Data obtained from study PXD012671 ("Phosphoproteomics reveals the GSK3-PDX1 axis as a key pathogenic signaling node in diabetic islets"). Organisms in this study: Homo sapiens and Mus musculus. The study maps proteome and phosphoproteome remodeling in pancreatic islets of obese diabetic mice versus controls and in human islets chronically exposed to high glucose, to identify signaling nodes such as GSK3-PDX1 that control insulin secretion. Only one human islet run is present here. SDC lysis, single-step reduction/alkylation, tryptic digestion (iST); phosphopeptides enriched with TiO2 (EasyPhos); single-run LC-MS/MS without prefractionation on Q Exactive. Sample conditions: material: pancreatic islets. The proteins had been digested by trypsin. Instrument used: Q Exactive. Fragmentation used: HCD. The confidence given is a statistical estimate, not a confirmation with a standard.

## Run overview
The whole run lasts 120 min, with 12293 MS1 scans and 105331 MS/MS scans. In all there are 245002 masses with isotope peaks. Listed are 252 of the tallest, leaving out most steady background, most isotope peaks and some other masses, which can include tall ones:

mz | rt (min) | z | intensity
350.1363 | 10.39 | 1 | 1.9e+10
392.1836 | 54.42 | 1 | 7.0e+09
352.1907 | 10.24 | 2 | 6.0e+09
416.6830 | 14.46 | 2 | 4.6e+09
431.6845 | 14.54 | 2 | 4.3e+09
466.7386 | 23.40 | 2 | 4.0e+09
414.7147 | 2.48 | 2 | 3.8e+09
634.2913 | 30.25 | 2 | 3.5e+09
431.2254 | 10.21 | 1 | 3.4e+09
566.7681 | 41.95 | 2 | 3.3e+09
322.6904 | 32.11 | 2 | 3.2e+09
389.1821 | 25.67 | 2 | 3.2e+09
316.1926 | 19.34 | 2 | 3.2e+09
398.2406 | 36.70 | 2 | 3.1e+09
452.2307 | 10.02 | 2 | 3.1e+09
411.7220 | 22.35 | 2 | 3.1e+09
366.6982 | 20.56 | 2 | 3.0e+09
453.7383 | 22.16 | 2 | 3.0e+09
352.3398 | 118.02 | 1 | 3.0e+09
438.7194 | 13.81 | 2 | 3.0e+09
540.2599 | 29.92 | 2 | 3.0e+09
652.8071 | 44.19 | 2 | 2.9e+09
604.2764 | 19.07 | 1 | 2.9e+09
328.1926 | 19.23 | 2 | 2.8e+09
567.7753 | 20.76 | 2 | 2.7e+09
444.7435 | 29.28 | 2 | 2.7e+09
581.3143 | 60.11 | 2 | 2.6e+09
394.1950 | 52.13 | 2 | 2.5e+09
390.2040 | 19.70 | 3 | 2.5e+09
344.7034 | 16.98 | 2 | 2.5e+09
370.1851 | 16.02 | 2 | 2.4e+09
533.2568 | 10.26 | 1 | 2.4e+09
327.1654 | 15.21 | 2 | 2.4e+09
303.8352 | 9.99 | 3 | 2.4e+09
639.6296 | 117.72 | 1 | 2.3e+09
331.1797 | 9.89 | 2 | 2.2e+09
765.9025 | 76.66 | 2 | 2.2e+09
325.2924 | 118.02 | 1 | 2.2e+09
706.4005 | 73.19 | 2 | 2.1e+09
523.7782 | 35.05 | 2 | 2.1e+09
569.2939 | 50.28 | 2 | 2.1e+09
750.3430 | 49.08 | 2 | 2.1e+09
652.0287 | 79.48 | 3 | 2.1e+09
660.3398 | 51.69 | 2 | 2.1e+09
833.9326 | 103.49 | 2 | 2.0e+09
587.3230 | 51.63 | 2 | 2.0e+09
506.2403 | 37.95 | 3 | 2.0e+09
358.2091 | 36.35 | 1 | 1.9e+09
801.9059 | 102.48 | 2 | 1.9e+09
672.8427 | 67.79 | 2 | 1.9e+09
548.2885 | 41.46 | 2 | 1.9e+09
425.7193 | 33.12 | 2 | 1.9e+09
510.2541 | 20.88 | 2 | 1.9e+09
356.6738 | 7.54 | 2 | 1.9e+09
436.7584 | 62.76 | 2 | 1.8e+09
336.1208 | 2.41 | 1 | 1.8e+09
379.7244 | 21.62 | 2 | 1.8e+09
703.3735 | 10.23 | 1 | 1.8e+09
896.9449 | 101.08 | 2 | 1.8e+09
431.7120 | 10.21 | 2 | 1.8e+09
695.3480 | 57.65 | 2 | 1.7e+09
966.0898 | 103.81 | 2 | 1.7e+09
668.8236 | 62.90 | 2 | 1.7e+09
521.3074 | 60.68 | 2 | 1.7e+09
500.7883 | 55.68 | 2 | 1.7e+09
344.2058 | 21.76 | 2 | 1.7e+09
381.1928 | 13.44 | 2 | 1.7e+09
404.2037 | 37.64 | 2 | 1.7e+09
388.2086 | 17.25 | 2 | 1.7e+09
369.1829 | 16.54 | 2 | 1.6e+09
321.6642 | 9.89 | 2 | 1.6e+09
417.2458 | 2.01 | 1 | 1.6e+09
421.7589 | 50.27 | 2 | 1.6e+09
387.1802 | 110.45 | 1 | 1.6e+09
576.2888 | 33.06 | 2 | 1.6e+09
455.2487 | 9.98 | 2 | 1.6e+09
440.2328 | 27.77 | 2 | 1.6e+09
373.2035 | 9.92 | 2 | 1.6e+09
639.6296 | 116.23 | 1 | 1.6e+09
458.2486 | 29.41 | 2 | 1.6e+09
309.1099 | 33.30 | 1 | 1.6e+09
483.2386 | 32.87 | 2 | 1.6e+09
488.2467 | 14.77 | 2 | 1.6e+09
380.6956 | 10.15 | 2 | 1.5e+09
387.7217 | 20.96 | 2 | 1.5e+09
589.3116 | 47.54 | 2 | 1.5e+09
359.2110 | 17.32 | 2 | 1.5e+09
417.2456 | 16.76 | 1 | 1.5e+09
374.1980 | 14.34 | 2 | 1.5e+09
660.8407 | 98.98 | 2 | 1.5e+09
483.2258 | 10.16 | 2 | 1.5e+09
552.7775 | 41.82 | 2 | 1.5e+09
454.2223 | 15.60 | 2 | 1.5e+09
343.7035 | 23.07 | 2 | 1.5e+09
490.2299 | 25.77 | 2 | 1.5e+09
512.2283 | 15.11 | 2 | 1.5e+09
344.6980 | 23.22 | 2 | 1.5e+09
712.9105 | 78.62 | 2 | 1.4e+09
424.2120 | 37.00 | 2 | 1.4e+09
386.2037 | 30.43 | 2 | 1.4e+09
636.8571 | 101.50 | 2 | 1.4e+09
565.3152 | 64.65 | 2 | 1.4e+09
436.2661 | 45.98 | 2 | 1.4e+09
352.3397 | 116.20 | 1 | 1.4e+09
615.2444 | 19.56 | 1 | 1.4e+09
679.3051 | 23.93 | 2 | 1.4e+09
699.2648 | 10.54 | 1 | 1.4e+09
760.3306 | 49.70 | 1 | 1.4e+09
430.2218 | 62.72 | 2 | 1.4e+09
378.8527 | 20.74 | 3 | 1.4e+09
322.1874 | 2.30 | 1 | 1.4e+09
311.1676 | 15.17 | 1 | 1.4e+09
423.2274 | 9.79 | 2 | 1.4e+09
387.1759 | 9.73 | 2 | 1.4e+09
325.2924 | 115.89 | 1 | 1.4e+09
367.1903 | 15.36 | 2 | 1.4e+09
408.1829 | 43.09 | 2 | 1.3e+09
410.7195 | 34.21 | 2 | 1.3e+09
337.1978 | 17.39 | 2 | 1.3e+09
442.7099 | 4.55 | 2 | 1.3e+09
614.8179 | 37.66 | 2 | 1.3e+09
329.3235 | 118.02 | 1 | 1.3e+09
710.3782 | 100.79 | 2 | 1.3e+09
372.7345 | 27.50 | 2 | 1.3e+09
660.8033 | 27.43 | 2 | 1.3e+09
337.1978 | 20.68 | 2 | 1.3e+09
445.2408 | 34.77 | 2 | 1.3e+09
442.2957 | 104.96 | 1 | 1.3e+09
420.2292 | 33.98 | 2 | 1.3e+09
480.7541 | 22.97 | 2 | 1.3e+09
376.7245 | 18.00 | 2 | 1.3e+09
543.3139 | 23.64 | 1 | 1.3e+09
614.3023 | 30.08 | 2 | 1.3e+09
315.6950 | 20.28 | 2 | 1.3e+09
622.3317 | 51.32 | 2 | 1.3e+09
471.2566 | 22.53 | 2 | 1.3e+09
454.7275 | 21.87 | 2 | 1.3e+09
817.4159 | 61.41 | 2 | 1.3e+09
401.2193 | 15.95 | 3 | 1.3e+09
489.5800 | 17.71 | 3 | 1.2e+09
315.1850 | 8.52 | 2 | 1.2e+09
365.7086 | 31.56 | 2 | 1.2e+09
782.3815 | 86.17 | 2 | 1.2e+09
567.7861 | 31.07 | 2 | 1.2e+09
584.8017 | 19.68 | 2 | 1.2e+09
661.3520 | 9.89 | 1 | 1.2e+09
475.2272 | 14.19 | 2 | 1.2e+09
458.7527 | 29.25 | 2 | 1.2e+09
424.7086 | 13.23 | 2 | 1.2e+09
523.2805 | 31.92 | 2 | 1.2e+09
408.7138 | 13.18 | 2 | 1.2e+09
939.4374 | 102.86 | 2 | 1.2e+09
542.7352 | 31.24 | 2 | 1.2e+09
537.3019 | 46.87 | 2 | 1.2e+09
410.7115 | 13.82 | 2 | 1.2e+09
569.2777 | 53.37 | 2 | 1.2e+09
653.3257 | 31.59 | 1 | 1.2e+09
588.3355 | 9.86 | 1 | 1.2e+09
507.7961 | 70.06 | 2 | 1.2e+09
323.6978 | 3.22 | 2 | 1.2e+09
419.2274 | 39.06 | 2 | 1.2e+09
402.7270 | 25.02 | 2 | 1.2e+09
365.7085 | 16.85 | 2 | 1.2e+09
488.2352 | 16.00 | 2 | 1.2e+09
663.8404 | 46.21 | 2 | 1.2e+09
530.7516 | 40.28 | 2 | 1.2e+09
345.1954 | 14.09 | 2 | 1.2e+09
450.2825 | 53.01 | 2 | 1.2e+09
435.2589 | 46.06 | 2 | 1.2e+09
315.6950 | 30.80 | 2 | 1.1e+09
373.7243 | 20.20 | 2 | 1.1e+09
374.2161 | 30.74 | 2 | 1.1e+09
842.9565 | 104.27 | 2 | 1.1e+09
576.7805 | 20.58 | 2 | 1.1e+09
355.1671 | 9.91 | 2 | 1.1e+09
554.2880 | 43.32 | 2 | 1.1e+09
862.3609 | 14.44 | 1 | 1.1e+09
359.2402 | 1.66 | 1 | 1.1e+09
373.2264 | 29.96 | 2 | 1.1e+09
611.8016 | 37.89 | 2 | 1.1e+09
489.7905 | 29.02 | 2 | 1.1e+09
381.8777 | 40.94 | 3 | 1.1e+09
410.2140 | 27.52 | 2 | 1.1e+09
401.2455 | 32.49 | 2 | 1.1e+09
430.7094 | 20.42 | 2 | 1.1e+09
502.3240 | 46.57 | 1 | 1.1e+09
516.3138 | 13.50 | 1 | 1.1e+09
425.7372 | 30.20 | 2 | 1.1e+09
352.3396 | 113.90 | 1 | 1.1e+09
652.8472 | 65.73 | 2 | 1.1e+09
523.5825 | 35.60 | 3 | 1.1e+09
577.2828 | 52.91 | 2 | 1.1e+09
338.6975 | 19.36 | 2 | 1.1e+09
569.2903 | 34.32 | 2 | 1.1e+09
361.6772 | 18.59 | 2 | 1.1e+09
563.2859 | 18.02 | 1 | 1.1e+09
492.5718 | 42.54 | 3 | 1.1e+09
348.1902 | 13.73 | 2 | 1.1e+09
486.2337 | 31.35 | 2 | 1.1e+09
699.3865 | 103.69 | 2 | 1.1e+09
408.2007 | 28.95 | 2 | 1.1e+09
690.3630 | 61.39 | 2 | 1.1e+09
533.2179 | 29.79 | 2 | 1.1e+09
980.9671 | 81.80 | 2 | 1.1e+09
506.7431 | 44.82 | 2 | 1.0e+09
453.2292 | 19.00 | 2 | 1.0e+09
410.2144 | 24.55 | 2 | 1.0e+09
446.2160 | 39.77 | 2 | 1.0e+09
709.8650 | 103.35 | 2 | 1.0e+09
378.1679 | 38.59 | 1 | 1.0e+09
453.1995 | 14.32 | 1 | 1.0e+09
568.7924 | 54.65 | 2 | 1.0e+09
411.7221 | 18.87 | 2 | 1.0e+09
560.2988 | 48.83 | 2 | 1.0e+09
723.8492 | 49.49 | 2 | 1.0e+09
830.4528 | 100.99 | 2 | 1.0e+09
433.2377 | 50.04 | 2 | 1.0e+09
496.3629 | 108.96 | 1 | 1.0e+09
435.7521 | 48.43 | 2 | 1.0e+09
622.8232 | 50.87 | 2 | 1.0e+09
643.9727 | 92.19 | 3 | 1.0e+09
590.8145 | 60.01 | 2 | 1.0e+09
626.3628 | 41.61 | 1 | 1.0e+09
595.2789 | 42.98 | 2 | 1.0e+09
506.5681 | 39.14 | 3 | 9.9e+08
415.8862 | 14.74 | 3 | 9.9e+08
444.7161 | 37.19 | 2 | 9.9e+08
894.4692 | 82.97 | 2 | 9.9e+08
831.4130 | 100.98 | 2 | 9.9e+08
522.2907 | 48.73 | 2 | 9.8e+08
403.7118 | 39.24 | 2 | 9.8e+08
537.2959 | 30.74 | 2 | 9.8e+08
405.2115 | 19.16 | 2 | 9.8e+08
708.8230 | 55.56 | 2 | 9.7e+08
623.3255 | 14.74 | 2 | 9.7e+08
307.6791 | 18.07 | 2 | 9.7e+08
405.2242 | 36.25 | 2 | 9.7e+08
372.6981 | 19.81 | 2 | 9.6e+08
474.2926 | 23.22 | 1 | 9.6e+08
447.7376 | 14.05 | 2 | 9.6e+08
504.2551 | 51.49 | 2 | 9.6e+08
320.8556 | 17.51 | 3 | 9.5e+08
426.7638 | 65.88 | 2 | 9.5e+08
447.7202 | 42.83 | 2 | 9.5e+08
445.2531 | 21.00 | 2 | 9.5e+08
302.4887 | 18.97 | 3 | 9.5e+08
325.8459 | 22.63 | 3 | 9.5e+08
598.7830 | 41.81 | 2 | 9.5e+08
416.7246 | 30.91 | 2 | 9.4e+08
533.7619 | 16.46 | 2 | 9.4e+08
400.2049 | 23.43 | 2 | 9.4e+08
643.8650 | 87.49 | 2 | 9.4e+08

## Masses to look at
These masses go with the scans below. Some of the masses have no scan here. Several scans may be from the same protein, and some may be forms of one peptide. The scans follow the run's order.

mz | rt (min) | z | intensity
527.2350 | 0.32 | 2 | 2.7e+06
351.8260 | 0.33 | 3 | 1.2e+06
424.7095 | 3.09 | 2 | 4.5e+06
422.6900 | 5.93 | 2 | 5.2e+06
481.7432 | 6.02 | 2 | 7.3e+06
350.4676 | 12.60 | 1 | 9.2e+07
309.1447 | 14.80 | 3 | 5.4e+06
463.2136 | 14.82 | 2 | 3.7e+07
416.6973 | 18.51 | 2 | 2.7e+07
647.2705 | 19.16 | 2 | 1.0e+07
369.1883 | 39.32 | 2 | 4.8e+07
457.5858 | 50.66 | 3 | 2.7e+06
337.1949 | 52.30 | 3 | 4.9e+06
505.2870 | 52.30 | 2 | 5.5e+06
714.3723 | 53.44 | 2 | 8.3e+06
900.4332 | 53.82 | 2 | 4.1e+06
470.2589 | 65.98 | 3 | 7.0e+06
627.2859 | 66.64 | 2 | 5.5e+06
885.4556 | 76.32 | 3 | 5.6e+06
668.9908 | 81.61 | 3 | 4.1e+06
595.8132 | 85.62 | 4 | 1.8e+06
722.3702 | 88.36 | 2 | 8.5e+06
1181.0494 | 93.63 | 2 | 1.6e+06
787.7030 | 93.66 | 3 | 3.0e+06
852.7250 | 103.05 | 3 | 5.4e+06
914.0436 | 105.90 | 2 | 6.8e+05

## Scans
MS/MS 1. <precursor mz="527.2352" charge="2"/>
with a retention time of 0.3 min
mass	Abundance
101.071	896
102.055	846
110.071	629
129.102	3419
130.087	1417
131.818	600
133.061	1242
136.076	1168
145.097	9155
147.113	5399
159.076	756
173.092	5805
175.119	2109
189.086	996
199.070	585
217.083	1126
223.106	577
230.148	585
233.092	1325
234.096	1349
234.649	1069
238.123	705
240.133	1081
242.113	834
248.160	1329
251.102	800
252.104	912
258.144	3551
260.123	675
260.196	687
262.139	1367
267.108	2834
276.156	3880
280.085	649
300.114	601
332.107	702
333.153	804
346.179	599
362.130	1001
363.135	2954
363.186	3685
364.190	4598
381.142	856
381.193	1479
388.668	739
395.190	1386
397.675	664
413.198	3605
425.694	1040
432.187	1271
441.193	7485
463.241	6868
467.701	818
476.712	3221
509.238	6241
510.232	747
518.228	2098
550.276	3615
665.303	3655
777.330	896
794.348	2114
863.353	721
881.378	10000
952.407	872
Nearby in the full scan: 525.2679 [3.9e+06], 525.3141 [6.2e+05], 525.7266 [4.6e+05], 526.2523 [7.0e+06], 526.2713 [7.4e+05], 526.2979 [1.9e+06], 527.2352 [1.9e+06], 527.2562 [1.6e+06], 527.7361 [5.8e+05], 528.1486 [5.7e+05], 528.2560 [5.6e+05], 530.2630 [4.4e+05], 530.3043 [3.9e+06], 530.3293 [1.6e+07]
Matches:
1. TASEDSC[+57.0215]KR, 0.99
Fragment ions:
y7 881.378
a2 145.097
y7++ 441.193
y3 463.241
b2 173.092
y5 665.303
y4 550.276
y8++ 476.712
y6 794.348
y1 175.119
precursor-H2O++ 518.228
y7-H2O++ 432.187
internal-SE 217.083
internal-SE-CO 189.086
y8 952.407
imm E 102.055
b3-H2O 242.113
y8-H2O++ 467.701
y5++ 333.153
internal-AS 159.076
y6-H2O++ 388.668
internal-SED 332.107
b3 260.123
y6++ 397.675
internal-SE-H2O 199.070

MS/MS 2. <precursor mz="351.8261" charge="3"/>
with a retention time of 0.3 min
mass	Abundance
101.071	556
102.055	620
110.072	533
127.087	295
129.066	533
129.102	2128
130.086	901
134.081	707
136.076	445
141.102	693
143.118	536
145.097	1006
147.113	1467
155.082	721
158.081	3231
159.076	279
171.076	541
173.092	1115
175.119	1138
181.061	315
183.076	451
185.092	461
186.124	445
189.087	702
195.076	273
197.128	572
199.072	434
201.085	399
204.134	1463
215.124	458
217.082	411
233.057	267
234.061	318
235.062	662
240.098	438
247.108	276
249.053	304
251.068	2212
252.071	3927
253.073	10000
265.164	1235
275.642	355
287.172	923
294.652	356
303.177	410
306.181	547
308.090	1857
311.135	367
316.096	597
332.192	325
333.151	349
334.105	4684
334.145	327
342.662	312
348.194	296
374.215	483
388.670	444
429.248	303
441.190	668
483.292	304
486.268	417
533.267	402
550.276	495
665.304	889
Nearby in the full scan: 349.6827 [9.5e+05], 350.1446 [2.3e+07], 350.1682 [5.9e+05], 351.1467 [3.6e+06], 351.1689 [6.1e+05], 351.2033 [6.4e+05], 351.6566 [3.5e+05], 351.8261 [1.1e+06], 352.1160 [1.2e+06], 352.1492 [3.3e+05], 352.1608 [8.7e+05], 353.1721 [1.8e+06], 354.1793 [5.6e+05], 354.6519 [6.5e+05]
Same neutral mass as scan 1, in a different charge state and at about the same time. Shared peaks include that scan's b2, y1, y4, y5 and y7++.
Matches:
1. TASEDSC[+57.0215]KR, 0.90
Fragment ions:
y1 175.119
b2 173.092
a2 145.097
y5 665.304
b2-H2O 155.082
y7++ 441.190
imm E 102.055
y4 550.276
y6-H2O++ 388.670
y4++ 275.642

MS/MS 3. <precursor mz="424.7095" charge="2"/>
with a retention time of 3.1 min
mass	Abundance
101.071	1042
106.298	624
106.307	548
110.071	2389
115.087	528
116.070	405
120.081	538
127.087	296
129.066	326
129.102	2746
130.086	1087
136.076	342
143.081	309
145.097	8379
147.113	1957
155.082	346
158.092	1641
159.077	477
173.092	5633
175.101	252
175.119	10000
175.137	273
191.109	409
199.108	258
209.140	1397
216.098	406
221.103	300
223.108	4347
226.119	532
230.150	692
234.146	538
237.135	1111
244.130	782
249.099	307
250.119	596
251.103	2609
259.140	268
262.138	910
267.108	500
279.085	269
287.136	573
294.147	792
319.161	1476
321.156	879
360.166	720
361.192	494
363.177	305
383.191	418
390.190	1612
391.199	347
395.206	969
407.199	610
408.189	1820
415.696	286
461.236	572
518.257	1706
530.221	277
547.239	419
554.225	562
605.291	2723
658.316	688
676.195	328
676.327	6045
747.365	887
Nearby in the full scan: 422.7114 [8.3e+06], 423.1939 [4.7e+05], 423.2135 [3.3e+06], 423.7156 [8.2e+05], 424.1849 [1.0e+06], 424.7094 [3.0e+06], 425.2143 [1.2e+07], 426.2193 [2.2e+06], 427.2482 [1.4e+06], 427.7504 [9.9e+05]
Matches:
1. TAASGAAGDK, 0.99
Fragment ions:
a2 145.097
y8 676.327
b2 173.092
y1-H2O 129.102
y7 605.291
y1 147.113
y6 518.257
y3 319.161
y1-NH3 130.086
internal-GA-CO 101.071
y2 262.138
y9 747.365
b3 244.130
y8-H2O 658.316
internal-AASG 287.136
y5 461.236
b3-H2O 226.119
internal-AA-CO 115.087
internal-AS 159.077
internal-ASG 216.098
b2-H2O 155.082
internal-GA 129.066
internal-AA 143.081

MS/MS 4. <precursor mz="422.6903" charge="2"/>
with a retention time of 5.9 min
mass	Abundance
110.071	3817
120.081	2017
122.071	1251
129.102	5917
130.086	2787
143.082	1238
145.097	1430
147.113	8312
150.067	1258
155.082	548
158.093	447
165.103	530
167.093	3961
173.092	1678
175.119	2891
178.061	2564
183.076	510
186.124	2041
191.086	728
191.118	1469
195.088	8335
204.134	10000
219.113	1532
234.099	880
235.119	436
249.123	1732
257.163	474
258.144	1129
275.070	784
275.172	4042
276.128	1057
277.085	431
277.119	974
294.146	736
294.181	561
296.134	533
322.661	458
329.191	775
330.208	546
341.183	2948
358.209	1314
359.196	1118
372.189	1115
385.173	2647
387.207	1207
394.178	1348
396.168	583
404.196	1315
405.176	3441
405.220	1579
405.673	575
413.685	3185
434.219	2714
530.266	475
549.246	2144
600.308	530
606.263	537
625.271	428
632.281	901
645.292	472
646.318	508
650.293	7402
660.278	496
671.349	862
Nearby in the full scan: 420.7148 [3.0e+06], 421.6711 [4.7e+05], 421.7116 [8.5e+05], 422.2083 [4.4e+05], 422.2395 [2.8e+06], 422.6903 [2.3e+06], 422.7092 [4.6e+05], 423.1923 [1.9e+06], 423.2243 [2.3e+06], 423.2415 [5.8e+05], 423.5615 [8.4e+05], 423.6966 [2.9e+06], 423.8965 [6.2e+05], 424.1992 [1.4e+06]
Matches:
1. GHTDC[+57.0215]VR, 0.99
Fragment ions:
b2 195.088
y5 650.293
a2 167.093
imm H 110.071
precursor-H2O++ 413.685
y1 175.119
y3 434.219
y6-H2O++ 385.173
y4 549.246
y6++ 394.178
y5-H2O 632.281
b3 296.134
y2-NH3 257.163
y1-NH3 158.093

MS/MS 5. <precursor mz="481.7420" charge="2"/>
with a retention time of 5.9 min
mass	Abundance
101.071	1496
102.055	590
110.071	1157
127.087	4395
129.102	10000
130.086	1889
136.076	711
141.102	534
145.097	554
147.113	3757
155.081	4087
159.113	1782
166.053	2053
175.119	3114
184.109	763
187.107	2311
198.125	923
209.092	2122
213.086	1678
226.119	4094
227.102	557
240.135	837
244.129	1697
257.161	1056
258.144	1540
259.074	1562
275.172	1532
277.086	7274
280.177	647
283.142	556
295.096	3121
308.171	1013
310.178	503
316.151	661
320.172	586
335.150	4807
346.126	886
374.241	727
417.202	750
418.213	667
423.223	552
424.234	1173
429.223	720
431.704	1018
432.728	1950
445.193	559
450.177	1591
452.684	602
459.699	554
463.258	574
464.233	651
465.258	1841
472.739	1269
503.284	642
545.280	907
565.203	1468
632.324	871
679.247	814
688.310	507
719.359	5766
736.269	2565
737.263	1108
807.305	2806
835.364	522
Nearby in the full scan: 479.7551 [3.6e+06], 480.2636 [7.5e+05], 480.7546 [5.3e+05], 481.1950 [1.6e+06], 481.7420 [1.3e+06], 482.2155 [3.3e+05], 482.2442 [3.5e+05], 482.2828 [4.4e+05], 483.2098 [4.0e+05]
Matches:
1. DKSEEVQK, 0.99
Fragment ions:
y1-H2O 129.102
y6 719.359
b2-H2O 226.119
y1 147.113
y1-NH3 130.086
b2 244.129
y2-NH3 258.144
y2 275.172
imm Q 101.071
precursor-H2O++ 472.739
y7++ 424.234
y2-H2O 257.161
internal-SEE 346.126
y5 632.324
y3 374.241
y4 503.284
imm E 102.055
internal-SEEV 445.193
b2-NH3 227.102
b6 688.310

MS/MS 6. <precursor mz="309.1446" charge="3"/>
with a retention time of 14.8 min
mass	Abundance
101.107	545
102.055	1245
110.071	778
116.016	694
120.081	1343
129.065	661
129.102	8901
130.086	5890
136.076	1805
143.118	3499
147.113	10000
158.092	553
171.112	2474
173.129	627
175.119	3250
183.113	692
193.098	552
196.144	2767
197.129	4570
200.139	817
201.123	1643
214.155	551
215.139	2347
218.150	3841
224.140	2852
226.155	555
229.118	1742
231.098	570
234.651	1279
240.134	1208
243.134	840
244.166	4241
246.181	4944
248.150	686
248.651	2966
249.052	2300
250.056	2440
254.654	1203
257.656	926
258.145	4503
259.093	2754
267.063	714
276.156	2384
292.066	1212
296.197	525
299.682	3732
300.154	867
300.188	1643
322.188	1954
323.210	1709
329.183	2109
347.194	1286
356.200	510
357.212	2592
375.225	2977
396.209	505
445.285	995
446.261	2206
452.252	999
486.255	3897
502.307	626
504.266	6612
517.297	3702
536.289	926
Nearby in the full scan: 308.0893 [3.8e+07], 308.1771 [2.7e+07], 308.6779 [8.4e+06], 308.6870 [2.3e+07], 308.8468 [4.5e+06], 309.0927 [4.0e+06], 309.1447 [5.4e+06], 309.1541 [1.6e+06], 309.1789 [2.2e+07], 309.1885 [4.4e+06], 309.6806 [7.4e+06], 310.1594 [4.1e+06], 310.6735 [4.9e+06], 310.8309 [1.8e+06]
Matches:
1. KAEDC[+57.0215]FR, 0.90
Fragment ions:
y1 175.119
b3 329.183
y2 322.188
imm F 120.081
imm E 102.055
b2 200.139
b2-NH3 183.113
y1-NH3 158.092
a1 101.107

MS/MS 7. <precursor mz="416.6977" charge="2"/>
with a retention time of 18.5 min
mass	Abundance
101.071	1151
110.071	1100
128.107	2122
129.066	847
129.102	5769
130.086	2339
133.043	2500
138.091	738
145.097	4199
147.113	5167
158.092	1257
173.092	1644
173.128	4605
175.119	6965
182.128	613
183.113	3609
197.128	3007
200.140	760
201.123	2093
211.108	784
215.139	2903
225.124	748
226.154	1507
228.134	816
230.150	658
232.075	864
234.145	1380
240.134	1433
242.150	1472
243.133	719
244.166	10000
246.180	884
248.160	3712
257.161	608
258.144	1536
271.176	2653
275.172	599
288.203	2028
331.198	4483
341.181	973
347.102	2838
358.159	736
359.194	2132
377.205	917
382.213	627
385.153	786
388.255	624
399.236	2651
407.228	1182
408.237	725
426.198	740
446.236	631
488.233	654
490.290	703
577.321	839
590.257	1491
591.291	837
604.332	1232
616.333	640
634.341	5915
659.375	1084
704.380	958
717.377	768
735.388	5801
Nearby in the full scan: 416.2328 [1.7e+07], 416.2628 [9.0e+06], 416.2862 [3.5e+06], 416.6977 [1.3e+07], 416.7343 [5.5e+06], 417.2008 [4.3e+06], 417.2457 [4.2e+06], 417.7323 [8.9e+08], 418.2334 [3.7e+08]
Matches:
1. EIC[+57.0215]ADPK, 0.45
2. ELC[+57.0215]ADPK, 0.45
The I/L forms fit the peaks equally well.
Fragment ions, taking the likeliest candidate:
y2 244.166
y1-H2O 129.102
y1 147.113
a2 215.139
internal-C[+57.0215]AD 347.102
imm C(cam) 133.043
y1-NH3 130.086
y3 359.194
y2-H2O 226.154
y5 590.257
y3-H2O 341.181
b3-H2O 385.153
b2-H2O 225.124
b2 243.133

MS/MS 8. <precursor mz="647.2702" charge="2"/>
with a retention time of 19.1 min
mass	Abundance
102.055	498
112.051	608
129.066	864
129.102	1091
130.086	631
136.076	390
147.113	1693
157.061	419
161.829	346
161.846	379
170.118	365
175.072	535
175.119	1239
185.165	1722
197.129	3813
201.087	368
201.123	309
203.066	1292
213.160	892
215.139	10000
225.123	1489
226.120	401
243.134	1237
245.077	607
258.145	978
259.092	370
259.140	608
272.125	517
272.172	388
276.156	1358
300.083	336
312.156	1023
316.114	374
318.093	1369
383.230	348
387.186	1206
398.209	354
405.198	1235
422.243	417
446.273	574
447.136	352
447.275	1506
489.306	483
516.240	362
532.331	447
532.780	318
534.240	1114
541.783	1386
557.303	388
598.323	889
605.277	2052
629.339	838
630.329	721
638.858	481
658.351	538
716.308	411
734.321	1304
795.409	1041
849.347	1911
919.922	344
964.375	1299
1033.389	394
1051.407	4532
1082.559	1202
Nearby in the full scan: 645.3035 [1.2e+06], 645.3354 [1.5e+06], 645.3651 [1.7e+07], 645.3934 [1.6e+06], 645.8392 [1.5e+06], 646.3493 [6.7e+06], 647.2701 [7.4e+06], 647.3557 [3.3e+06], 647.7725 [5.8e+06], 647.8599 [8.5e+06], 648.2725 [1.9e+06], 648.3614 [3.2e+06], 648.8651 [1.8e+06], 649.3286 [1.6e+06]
Matches:
1. EISDDEAEEEK, 0.99
Fragment ions:
a2 215.139
y9 1051.407
y5 605.277
y7 849.347
y1 147.113
b2-H2O 225.123
internal-SDD 318.093
y2 276.156
y6 734.321
y8 964.375
internal-SD 203.066
b2 243.134
y3 405.198
y3-H2O 387.186
y4 534.240
y1-H2O 129.102
b3-H2O 312.156
y2-H2O 258.145
y1-NH3 130.086
internal-DE 245.077
internal-SD-CO 175.072
a1 102.055
y6-H2O 716.308
y9-H2O 1033.389
internal-DEA 316.114
internal-EE 259.092
internal-EA 201.087
internal-SDDE 447.136
internal-SDD-H2O 300.083
internal-IS 201.123
Probable second peptide in the scan: VLSTVHTHSSVK, charge 2, m/z 647.86; its peaks: b2 213.160, y5 557.303, y6 658.351, y7 795.409, y10 1082.559

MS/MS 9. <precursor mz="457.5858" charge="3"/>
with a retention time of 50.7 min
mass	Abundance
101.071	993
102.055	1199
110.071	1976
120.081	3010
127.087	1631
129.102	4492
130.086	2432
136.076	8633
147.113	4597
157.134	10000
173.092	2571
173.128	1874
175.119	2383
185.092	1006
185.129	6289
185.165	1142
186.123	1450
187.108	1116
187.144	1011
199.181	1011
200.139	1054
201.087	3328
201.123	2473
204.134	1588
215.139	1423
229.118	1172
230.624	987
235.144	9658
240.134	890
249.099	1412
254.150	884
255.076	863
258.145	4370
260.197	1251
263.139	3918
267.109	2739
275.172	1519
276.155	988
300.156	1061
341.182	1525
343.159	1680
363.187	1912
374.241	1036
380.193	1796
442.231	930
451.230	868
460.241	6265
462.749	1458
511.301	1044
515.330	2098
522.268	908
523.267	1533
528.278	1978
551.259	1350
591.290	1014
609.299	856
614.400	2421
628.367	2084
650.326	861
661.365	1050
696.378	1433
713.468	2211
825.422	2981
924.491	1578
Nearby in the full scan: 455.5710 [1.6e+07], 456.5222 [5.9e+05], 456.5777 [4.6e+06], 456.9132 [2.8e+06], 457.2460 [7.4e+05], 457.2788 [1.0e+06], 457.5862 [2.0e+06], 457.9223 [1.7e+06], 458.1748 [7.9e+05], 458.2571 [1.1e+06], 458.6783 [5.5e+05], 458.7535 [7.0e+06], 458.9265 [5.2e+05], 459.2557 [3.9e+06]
Matches:
1. ALVYVENAHVAGK, 0.99
Fragment ions:
a2 157.134
imm Y 136.076
b2 185.129
y1 147.113
y1-H2O 129.102
y3-NH3 258.145
y8 825.422
y1-NH3 130.086
imm H 110.071
y10+++ 363.187
internal-VEN 343.159
y2 204.134
y9 924.491
y3 275.172
y9++ 462.749
y2-H2O 186.123
y7 696.378
imm E 102.055
y2-NH3 187.108
y5 511.301
y4 374.241

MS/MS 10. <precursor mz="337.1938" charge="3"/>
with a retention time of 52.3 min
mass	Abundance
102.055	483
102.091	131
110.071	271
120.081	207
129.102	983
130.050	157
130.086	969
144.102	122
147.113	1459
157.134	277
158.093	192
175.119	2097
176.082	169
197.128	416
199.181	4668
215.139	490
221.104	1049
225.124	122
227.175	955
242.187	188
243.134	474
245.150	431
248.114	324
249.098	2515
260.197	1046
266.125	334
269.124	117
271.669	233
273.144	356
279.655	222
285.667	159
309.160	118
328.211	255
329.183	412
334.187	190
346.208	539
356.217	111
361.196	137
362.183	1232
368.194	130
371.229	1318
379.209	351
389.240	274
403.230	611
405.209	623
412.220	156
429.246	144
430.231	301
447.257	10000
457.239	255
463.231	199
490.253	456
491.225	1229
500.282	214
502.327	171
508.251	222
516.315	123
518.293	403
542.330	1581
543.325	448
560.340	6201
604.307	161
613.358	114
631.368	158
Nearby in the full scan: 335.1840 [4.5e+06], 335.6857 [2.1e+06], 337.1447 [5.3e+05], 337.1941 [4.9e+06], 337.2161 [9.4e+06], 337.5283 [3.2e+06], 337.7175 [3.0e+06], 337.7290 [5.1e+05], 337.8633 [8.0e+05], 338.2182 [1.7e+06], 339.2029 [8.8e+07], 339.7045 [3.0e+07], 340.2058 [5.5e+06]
Matches:
1. QHLEIELK, 0.99
Fragment ions:
b2-NH3 249.098
y1 147.113
y3-H2O 371.229
b3-NH3 362.183
b4-NH3 491.225
y2 260.197
y1-H2O 129.102
y1-NH3 130.086
imm E 102.055
b3 379.209
b2 266.125
b2-H2O 248.114
y3 389.240
imm H 110.071
b4 508.251
y2-H2O 242.187
y4 502.327
b5-NH3 604.307
y5 631.368
b3-H2O 361.196
y5-H2O 613.358
internal-LEI 356.217

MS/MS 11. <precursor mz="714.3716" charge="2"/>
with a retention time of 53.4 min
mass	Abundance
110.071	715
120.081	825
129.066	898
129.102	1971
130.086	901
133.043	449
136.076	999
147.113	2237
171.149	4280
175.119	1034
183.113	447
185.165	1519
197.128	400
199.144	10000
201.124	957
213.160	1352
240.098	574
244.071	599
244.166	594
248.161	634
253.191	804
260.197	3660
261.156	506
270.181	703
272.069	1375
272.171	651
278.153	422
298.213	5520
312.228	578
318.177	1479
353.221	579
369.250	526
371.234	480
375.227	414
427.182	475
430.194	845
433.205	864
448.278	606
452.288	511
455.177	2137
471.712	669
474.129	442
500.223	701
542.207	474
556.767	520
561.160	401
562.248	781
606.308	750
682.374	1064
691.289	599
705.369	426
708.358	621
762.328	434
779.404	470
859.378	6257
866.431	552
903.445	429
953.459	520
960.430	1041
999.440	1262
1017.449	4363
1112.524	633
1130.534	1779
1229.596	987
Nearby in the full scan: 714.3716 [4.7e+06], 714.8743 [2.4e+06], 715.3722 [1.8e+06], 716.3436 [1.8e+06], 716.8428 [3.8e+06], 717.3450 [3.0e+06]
Matches:
1. VVVLGTPAEEDGGGK, 0.99
Fragment ions:
b2 199.144
y9 859.378
b3 298.213
y11 1017.449
a2 171.149
y1 147.113
y1-H2O 129.102
y12 1130.534
internal-VL-CO 185.165
y4 318.177
internal-VL 213.160
y11-H2O 999.440
y10 960.430
y13 1229.596
y1-NH3 130.086
y5 433.205
y9++ 430.194
y6 562.248
internal-VLG 270.181
y11-H2O++ 500.223
y10-H2O++ 471.712
y12-H2O 1112.524
y7 691.289
internal-VVL 312.228
internal-VVLG 369.250
y12-H2O++ 556.767
y3 261.156
internal-PAEE 427.182
internal-PAEED 542.207
y8 762.328
precursor-H2O++ 705.369

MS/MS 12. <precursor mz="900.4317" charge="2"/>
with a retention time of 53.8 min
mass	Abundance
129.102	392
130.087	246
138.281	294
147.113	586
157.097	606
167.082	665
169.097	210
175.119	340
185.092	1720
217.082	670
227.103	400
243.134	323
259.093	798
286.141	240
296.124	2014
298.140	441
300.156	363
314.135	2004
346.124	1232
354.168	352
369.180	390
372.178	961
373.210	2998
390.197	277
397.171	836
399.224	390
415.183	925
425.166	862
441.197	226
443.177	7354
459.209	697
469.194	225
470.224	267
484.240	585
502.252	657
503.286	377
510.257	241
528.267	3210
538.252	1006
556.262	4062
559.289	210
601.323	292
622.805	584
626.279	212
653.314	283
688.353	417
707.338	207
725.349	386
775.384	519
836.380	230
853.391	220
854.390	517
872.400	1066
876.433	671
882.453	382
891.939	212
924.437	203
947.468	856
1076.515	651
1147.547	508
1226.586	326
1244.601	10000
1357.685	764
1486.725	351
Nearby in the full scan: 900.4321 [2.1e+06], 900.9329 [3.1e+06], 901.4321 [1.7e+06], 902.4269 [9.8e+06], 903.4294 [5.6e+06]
Matches:
1. PSEELPAEATSSVEPEK, 0.99
Fragment ions:
y12 1244.601
b4 443.177
b5 556.262
a5 528.267
y3 373.210
b3-H2O 296.124
b3 314.135
b2 185.092
internal-SEE 346.124
b5-H2O 538.252
internal-EEL 372.178
a4 415.183
b4-H2O 425.166
y9 947.468
internal-EE 259.093
y13 1357.685
internal-SEEL 459.209
y8 876.433
internal-SE 217.082
b2-H2O 167.082
y4 502.252
y10 1076.515
a2 157.097
y1 147.113
y4-H2O 484.240
y12++ 622.805
y7 775.384
y11 1147.547
internal-PAE 298.140
y6 688.353
internal-EP 227.103
y1-H2O 129.102
internal-PAEA 369.180
internal-EEL-H2O 354.168
y14 1486.725
y12-H2O 1226.586
internal-EL 243.134
y5 601.323
b6 653.314
internal-PAEAT 470.224
y1-NH3 130.087
a3 286.141
b8 853.391
internal-PA 169.097
b9 924.437

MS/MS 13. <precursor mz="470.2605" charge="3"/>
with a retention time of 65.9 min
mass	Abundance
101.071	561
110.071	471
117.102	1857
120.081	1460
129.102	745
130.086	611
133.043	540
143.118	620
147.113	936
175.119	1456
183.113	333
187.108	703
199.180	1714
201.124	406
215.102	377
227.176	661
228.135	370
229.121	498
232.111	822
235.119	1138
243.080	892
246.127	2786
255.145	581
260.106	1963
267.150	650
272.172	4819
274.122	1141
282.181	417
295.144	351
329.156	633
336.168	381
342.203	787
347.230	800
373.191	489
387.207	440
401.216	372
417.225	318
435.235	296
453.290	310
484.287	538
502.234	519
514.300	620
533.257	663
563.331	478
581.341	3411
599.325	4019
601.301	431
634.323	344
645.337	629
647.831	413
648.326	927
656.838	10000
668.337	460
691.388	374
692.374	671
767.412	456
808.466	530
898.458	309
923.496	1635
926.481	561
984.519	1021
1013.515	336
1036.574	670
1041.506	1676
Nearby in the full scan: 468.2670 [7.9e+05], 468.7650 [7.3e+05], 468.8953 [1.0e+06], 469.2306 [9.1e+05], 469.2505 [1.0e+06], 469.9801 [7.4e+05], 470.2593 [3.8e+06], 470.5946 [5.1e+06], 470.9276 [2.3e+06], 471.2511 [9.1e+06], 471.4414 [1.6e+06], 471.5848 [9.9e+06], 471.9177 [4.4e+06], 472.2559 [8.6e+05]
Matches:
1. VC[+57.0215]LLDVQPHTVK, 0.99
Fragment ions:
y5 581.341
b2 260.106
y8 923.496
y1 147.113
a2 232.111
y3 347.230
internal-LLD 342.203
y1-H2O 129.102
y6-NH3 692.374
y9 1036.574
y1-NH3 130.086
imm Q 101.071
imm C(cam) 133.043
y4 484.287
y7 808.466
internal-C[+57.0215]LLD 502.234
b3 373.191
y5-H2O 563.331
imm H 110.071
internal-C[+57.0215]LL 387.207
b5 601.301
internal-PHT 336.168
y6-H2O 691.388
internal-PHTV 435.235

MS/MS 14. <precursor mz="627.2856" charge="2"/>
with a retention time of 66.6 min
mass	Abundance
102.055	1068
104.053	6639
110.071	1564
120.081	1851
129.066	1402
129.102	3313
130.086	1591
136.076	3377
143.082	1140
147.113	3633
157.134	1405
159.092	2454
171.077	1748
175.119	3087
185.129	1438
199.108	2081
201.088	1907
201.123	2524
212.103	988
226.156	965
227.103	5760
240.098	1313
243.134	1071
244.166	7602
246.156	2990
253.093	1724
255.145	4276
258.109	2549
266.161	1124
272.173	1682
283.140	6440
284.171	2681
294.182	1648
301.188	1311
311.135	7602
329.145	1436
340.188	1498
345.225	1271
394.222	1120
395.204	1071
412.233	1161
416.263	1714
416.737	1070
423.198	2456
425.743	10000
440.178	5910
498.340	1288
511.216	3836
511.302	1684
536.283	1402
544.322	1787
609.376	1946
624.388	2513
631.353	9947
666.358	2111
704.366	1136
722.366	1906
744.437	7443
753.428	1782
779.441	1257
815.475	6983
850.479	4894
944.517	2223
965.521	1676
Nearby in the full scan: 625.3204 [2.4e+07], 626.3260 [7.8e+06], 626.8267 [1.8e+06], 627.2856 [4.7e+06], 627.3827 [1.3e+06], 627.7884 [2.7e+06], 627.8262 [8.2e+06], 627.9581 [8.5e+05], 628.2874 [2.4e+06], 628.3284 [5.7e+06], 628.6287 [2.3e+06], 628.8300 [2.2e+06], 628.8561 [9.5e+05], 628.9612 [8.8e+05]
Matches:
1. C[+39.9949]EMPELVQHK, 0.70
Fragment ions:
y7++ 425.743
imm M 104.053
y7 850.479
y1 147.113
y1-H2O 129.102
y2 284.171
y5 624.388
y6 753.428
y4 511.302
y1-NH3 130.086
imm H 110.071
internal-PEL 340.188
y3 412.233
y2-H2O 266.161
y3-H2O 394.222
y3-NH3 395.204
y7-H2O++ 416.737
imm E 102.055

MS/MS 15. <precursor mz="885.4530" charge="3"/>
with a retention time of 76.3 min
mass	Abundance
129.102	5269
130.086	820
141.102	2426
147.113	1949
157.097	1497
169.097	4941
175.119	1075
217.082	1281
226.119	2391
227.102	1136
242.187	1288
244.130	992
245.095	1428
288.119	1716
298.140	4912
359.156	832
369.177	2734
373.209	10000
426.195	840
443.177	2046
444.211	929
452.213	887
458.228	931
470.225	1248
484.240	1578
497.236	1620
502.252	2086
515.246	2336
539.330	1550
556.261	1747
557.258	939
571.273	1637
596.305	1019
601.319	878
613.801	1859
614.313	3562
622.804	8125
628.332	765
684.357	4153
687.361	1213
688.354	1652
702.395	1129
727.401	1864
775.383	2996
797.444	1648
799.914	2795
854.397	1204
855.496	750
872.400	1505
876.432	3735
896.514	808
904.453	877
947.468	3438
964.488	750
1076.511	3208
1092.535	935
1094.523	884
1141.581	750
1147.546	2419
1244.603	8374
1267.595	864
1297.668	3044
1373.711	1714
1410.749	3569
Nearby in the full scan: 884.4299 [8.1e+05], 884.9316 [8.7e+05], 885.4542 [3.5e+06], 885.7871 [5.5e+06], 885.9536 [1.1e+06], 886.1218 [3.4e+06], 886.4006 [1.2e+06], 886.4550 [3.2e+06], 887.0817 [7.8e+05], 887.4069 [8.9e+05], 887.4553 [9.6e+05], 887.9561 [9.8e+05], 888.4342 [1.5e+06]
Compared with scan 12, this peptide measures about 854.49 Da heavier. Shared peaks include scan 12's y6, y7, y8, y9, y10, y11, y12 and y12++. Moved by the same mass: scan 12's b4 to 1297.668 (b13 here), b5 to 1410.749 (b14 here).
Matches:
1. GVSEAAVLKPSEELPAEATSSVEPEK, 0.99
Fragment ions:
y3 373.209
y12 1244.603
y12++ 622.804
a2 129.102
internal-PA 169.097
internal-PAE 298.140
y8 876.432
b14 1410.749
b7 614.313
y9 947.468
y10 1076.511
b13 1297.668
y7 775.383
internal-PAEA 369.177
internal-PA-CO 141.102
y11 1147.546
b3-H2O 226.119
b6 515.246
y4 502.252
internal-PSEE 443.177
y1 147.113
b8 727.401
y12-H2O++ 613.801
internal-PSEEL 556.261
internal-SEA 288.119
y6 688.354
b6-H2O 497.236
y4-H2O 484.240
b2 157.097
internal-LK 242.187
internal-SE 217.082
internal-PAEAT 470.225
internal-EP 227.102
b7-H2O 596.305
b3 244.130
internal-PAEATS 557.258
b5 444.211
y5 601.319
b5-H2O 426.195
internal-SEAA 359.156
y1-NH3 130.086
b9 855.496
b23++ 1141.581
y18++ 964.488

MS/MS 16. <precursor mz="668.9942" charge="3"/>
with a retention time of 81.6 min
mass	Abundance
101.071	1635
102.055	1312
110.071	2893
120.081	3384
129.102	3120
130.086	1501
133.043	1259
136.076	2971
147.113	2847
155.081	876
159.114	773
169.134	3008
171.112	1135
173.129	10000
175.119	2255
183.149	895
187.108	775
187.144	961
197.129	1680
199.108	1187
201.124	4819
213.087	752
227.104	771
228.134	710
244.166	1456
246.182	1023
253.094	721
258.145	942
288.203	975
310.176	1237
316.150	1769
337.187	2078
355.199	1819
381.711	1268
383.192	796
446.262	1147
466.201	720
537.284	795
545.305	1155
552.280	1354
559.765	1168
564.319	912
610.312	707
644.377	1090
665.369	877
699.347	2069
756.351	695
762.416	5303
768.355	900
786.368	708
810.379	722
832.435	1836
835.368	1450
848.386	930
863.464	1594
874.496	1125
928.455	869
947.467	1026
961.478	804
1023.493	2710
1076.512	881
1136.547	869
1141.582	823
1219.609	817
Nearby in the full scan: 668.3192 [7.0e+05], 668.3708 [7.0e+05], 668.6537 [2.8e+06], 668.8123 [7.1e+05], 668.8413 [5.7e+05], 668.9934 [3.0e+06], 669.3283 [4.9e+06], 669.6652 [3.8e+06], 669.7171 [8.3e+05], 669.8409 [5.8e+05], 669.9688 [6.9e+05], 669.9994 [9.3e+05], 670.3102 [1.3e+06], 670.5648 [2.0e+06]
Matches:
1. TVDSQGPTPVC[+57.0215]TPTFLER, 0.99
Fragment ions:
a2 173.129
y6 762.416
b2 201.124
imm F 120.081
y8 1023.493
y1 175.119
b3 316.150
imm Q 101.071
y7 863.464
imm E 102.055
y6++ 381.711
imm C(cam) 133.043
y4 564.319
b8-H2O 768.355
y5 665.369
y10 1219.609
b8 786.368
y10++ 610.312

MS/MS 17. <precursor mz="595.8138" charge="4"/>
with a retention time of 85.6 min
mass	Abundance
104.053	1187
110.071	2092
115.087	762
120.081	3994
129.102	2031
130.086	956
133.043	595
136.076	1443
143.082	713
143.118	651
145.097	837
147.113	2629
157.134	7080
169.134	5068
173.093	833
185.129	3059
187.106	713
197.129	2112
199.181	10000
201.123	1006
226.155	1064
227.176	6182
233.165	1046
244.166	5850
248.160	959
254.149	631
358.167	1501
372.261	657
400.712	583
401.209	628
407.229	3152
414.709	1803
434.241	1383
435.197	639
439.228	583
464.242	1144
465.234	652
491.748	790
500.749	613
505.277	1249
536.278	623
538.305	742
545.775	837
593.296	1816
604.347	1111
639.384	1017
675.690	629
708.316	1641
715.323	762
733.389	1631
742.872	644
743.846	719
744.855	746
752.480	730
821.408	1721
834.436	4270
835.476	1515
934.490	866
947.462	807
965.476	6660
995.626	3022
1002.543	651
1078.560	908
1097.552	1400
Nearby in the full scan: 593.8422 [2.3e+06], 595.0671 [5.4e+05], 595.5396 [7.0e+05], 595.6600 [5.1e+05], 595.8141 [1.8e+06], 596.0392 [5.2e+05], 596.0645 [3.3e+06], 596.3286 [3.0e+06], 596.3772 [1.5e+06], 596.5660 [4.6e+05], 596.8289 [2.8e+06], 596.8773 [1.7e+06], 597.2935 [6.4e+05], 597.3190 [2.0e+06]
Matches:
1. ALATPGHTQGHLVYLLDGEPYK, 0.85
Fragment ions:
a2 157.134
y3 407.229
b2 185.129
y1 147.113
imm H 110.071
y1-H2O 129.102
y5 593.296
y7 821.408
y6 708.316
imm Y 136.076
y9 1097.552
y1-NH3 130.086
b10 934.490
y4 536.278
b9++ 439.228

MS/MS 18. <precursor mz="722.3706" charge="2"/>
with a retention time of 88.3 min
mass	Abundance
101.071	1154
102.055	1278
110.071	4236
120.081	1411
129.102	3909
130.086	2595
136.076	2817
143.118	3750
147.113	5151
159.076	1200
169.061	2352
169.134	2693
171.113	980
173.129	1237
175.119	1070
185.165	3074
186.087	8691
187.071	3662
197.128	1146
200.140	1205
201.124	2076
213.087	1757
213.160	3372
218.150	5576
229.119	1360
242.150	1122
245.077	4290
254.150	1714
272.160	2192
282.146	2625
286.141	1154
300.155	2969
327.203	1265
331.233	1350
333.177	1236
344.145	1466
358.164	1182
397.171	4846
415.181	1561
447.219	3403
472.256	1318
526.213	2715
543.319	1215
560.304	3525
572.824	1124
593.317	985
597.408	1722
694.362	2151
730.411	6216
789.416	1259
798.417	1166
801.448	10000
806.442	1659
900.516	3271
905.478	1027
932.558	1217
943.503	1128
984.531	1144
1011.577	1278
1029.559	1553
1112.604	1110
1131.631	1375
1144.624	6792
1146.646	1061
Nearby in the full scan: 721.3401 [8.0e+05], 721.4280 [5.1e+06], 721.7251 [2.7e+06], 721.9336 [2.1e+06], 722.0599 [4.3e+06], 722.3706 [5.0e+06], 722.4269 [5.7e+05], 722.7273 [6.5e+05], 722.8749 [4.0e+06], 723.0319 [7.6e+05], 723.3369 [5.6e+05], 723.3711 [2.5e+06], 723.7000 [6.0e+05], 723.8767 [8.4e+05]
Matches:
1. EGLDEVAGIINDAK, 0.99
Fragment ions:
y8 801.448
y7 730.411
y2 218.150
y1 147.113
b4-H2O 397.171
internal-DE 245.077
y1-H2O 129.102
internal-GL-CO 143.118
b2 187.071
y5 560.304
y4 447.219
y9 900.516
b3 300.155
b5-H2O 526.213
b3-H2O 282.146
y1-NH3 130.086
b2-H2O 169.061
a3 272.160
y2-NH3 201.124
b4 415.181
y10 1029.559
internal-DEV 344.145
internal-LD 229.119
a1 102.055
y3 333.177
y2-H2O 200.140
a2 159.076
internal-LDE 358.164
internal-GLD 286.141
internal-AGI 242.150
internal-GL 171.113

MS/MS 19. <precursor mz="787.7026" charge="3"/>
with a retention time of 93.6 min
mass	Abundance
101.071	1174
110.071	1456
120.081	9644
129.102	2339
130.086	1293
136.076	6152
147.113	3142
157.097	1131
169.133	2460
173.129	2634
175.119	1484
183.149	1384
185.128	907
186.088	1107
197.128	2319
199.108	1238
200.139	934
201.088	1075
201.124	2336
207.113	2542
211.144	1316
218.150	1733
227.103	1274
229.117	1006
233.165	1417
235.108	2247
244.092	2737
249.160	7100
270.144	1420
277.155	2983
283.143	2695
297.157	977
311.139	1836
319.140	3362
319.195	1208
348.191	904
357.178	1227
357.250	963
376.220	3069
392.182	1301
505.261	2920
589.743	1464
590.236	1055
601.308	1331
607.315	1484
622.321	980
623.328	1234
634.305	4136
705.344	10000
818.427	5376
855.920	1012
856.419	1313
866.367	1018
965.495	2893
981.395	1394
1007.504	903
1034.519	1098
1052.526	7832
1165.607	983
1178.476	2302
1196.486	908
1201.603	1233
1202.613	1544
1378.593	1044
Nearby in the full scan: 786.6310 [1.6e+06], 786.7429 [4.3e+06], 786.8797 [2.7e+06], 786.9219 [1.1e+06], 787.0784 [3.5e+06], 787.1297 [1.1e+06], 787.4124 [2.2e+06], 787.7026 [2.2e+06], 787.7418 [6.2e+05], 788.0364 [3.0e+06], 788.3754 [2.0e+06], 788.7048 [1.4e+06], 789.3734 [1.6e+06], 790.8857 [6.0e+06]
Matches:
1. YIGTEGGGMDQSISFLAEEGTAK, 0.99
Fragment ions:
y7 705.344
imm F 120.081
y10 1052.526
a2 249.160
imm Y 136.076
y8 818.427
y6 634.305
y1 147.113
y4 376.220
b2 277.155
y5 505.261
y9 965.495
internal-DQ 244.092
internal-SF-CO 207.113
y1-H2O 129.102
y2-NH3 201.124
b12-H2O 1178.476
internal-SF 235.108
y2 218.150
b10 981.395
y1-NH3 130.086
y3 319.195
imm Q 101.071
y10-H2O 1034.519
internal-AE 201.088
b14-H2O 1378.593
b9 866.367
y11 1165.607
y2-H2O 200.139
b12 1196.486
internal-LA 185.128
internal-ISF 348.191

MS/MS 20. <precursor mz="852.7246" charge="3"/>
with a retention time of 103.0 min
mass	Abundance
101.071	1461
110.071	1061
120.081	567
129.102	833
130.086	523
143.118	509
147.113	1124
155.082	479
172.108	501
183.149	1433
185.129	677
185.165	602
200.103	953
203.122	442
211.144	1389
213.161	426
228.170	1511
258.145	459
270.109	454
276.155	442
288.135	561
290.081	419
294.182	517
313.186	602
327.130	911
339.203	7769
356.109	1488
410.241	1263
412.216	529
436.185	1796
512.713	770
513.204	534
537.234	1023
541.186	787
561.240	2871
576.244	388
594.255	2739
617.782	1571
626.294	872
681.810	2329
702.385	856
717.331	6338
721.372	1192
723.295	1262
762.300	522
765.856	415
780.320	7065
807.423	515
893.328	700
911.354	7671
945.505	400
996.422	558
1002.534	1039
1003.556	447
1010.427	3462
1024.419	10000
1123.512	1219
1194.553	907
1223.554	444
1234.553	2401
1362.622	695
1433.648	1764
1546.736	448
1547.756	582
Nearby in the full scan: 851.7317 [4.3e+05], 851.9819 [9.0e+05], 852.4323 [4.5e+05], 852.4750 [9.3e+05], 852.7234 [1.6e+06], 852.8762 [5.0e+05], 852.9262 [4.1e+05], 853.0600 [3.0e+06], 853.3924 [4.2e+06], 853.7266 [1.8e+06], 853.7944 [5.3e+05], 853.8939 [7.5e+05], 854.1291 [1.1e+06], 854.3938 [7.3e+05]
Matches:
1. C[+39.9949]YPHPGSELPLQALVMGEGTC[+57.0215]EK, 0.70
Fragment ions:
b9 1024.419
internal-PLQ 339.203
y8 911.354
y7 780.320
b13++ 717.331
y9 1010.427
b10++ 561.240
y5 594.255
b11 1234.553
b12++ 681.810
y3 436.185
b13 1433.648
b11++ 617.782
imm Q 101.071
internal-LP-CO 183.149
internal-LP 211.144
internal-PLQA 410.241
y6 723.295
y10 1123.512
y1 147.113
imm H 110.071
y4 537.234
internal-QA 200.103
y11 1194.553
y1-H2O 129.102
b4 541.186
b9++ 512.713
b8-H2O 893.328
b12 1362.622
internal-AL 185.129
internal-LV-CO 185.165
internal-LQA 313.186
internal-VMG 288.135
a9 996.422
y1-NH3 130.086
internal-QA-CO 172.108
internal-PG 155.082
y2-H2O 258.145
b14 1546.736
y2 276.155
internal-LV 213.161
internal-C[+57.0215]E 290.081
y5-H2O 576.244

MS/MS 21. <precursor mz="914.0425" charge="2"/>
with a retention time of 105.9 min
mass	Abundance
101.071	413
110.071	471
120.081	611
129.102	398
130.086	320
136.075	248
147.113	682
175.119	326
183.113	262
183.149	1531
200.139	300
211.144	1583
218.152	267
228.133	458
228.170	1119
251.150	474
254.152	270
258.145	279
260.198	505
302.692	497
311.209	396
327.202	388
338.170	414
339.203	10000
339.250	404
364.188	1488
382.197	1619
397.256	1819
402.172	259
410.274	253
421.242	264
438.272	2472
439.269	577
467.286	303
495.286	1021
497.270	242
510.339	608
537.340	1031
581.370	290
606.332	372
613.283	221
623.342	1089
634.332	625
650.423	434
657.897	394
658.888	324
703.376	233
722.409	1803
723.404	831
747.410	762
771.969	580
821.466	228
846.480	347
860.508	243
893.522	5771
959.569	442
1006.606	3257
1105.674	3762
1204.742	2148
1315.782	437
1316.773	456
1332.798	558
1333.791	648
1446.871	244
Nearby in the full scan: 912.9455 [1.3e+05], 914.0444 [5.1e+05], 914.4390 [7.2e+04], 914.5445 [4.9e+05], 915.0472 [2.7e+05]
Matches: not identified

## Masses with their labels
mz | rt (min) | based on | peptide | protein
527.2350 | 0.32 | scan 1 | TASEDSC[+57.0215]KR | DSP
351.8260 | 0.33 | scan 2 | TASEDSC[+57.0215]KR | DSP
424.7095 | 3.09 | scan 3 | TAASGAAGDK | CKAP5
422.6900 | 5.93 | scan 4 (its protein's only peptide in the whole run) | GHTDC[+57.0215]VR | Eml4 (or a close relative) (rests on one peptide)
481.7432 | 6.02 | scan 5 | DKSEEVQK | DSP
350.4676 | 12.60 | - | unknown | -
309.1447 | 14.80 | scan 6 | KAEDC[+57.0215]FR | PM20D2
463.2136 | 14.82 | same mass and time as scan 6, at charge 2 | KAEDC[+57.0215]FR | PM20D2
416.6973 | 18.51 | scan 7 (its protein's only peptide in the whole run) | EIC[+57.0215]ADPK (I or L uncertain) | CCL21 (or a close relative) (rests on one peptide)
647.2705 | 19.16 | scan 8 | EISDDEAEEEK | HSP90AB1 (or a close relative)
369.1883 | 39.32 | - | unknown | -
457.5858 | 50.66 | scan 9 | ALVYVENAHVAGK | CKAP5
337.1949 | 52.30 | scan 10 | QHLEIELK | DSP
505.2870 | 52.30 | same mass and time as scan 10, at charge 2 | QHLEIELK | DSP
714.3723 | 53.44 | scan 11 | VVVLGTPAEEDGGGK | PM20D2
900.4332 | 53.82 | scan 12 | PSEELPAEATSSVEPEK | SCAF4
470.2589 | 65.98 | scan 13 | VC[+57.0215]LLDVQPHTVK | MPP7
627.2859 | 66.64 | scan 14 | C[+39.9949]EMPELVQHK (uncertain) | CKAP5, if the peptide is right
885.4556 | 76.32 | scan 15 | GVSEAAVLKPSEELPAEATSSVEPEK | SCAF4
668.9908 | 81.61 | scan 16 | TVDSQGPTPVC[+57.0215]TPTFLER | NIFK
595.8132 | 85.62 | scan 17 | ALATPGHTQGHLVYLLDGEPYK | PNKD
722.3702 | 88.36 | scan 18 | EGLDEVAGIINDAK | CKAP5
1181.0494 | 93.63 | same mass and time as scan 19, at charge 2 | YIGTEGGGMDQSISFLAEEGTAK | GALK2
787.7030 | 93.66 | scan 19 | YIGTEGGGMDQSISFLAEEGTAK | GALK2
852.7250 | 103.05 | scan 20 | C[+39.9949]YPHPGSELPLQALVMGEGTC[+57.0215]EK (uncertain) | IGFBP2, if the peptide is right
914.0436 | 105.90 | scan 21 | unknown | -

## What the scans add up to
- Scans 1, 2, 5 and 10: 3 peptides of Desmoplakin (DSP, P15924). These scans cover residues 942-949, 1289-1296 and 1583-1591 of its 2871 residues.
- Scans 3, 9 and 18: 3 peptides of Cytoskeleton-associated protein 5 (CKAP5, Q14008). These scans cover residues 72-84, 521-530 and 879-892 of its 2032 residues. Scan 14 may belong here too.
- Scans 6 and 11: 2 peptides of Xaa-Arg dipeptidase (PM20D2, Q8IYS1). These scans cover residues 156-170 and 289-295 of its 436 residues.
- Scans 12 and 15: 2 peptides of SR-related and CTD-associated factor 4 (SCAF4, O95104). These scans cover residues 1112-1137 of its 1147 residues.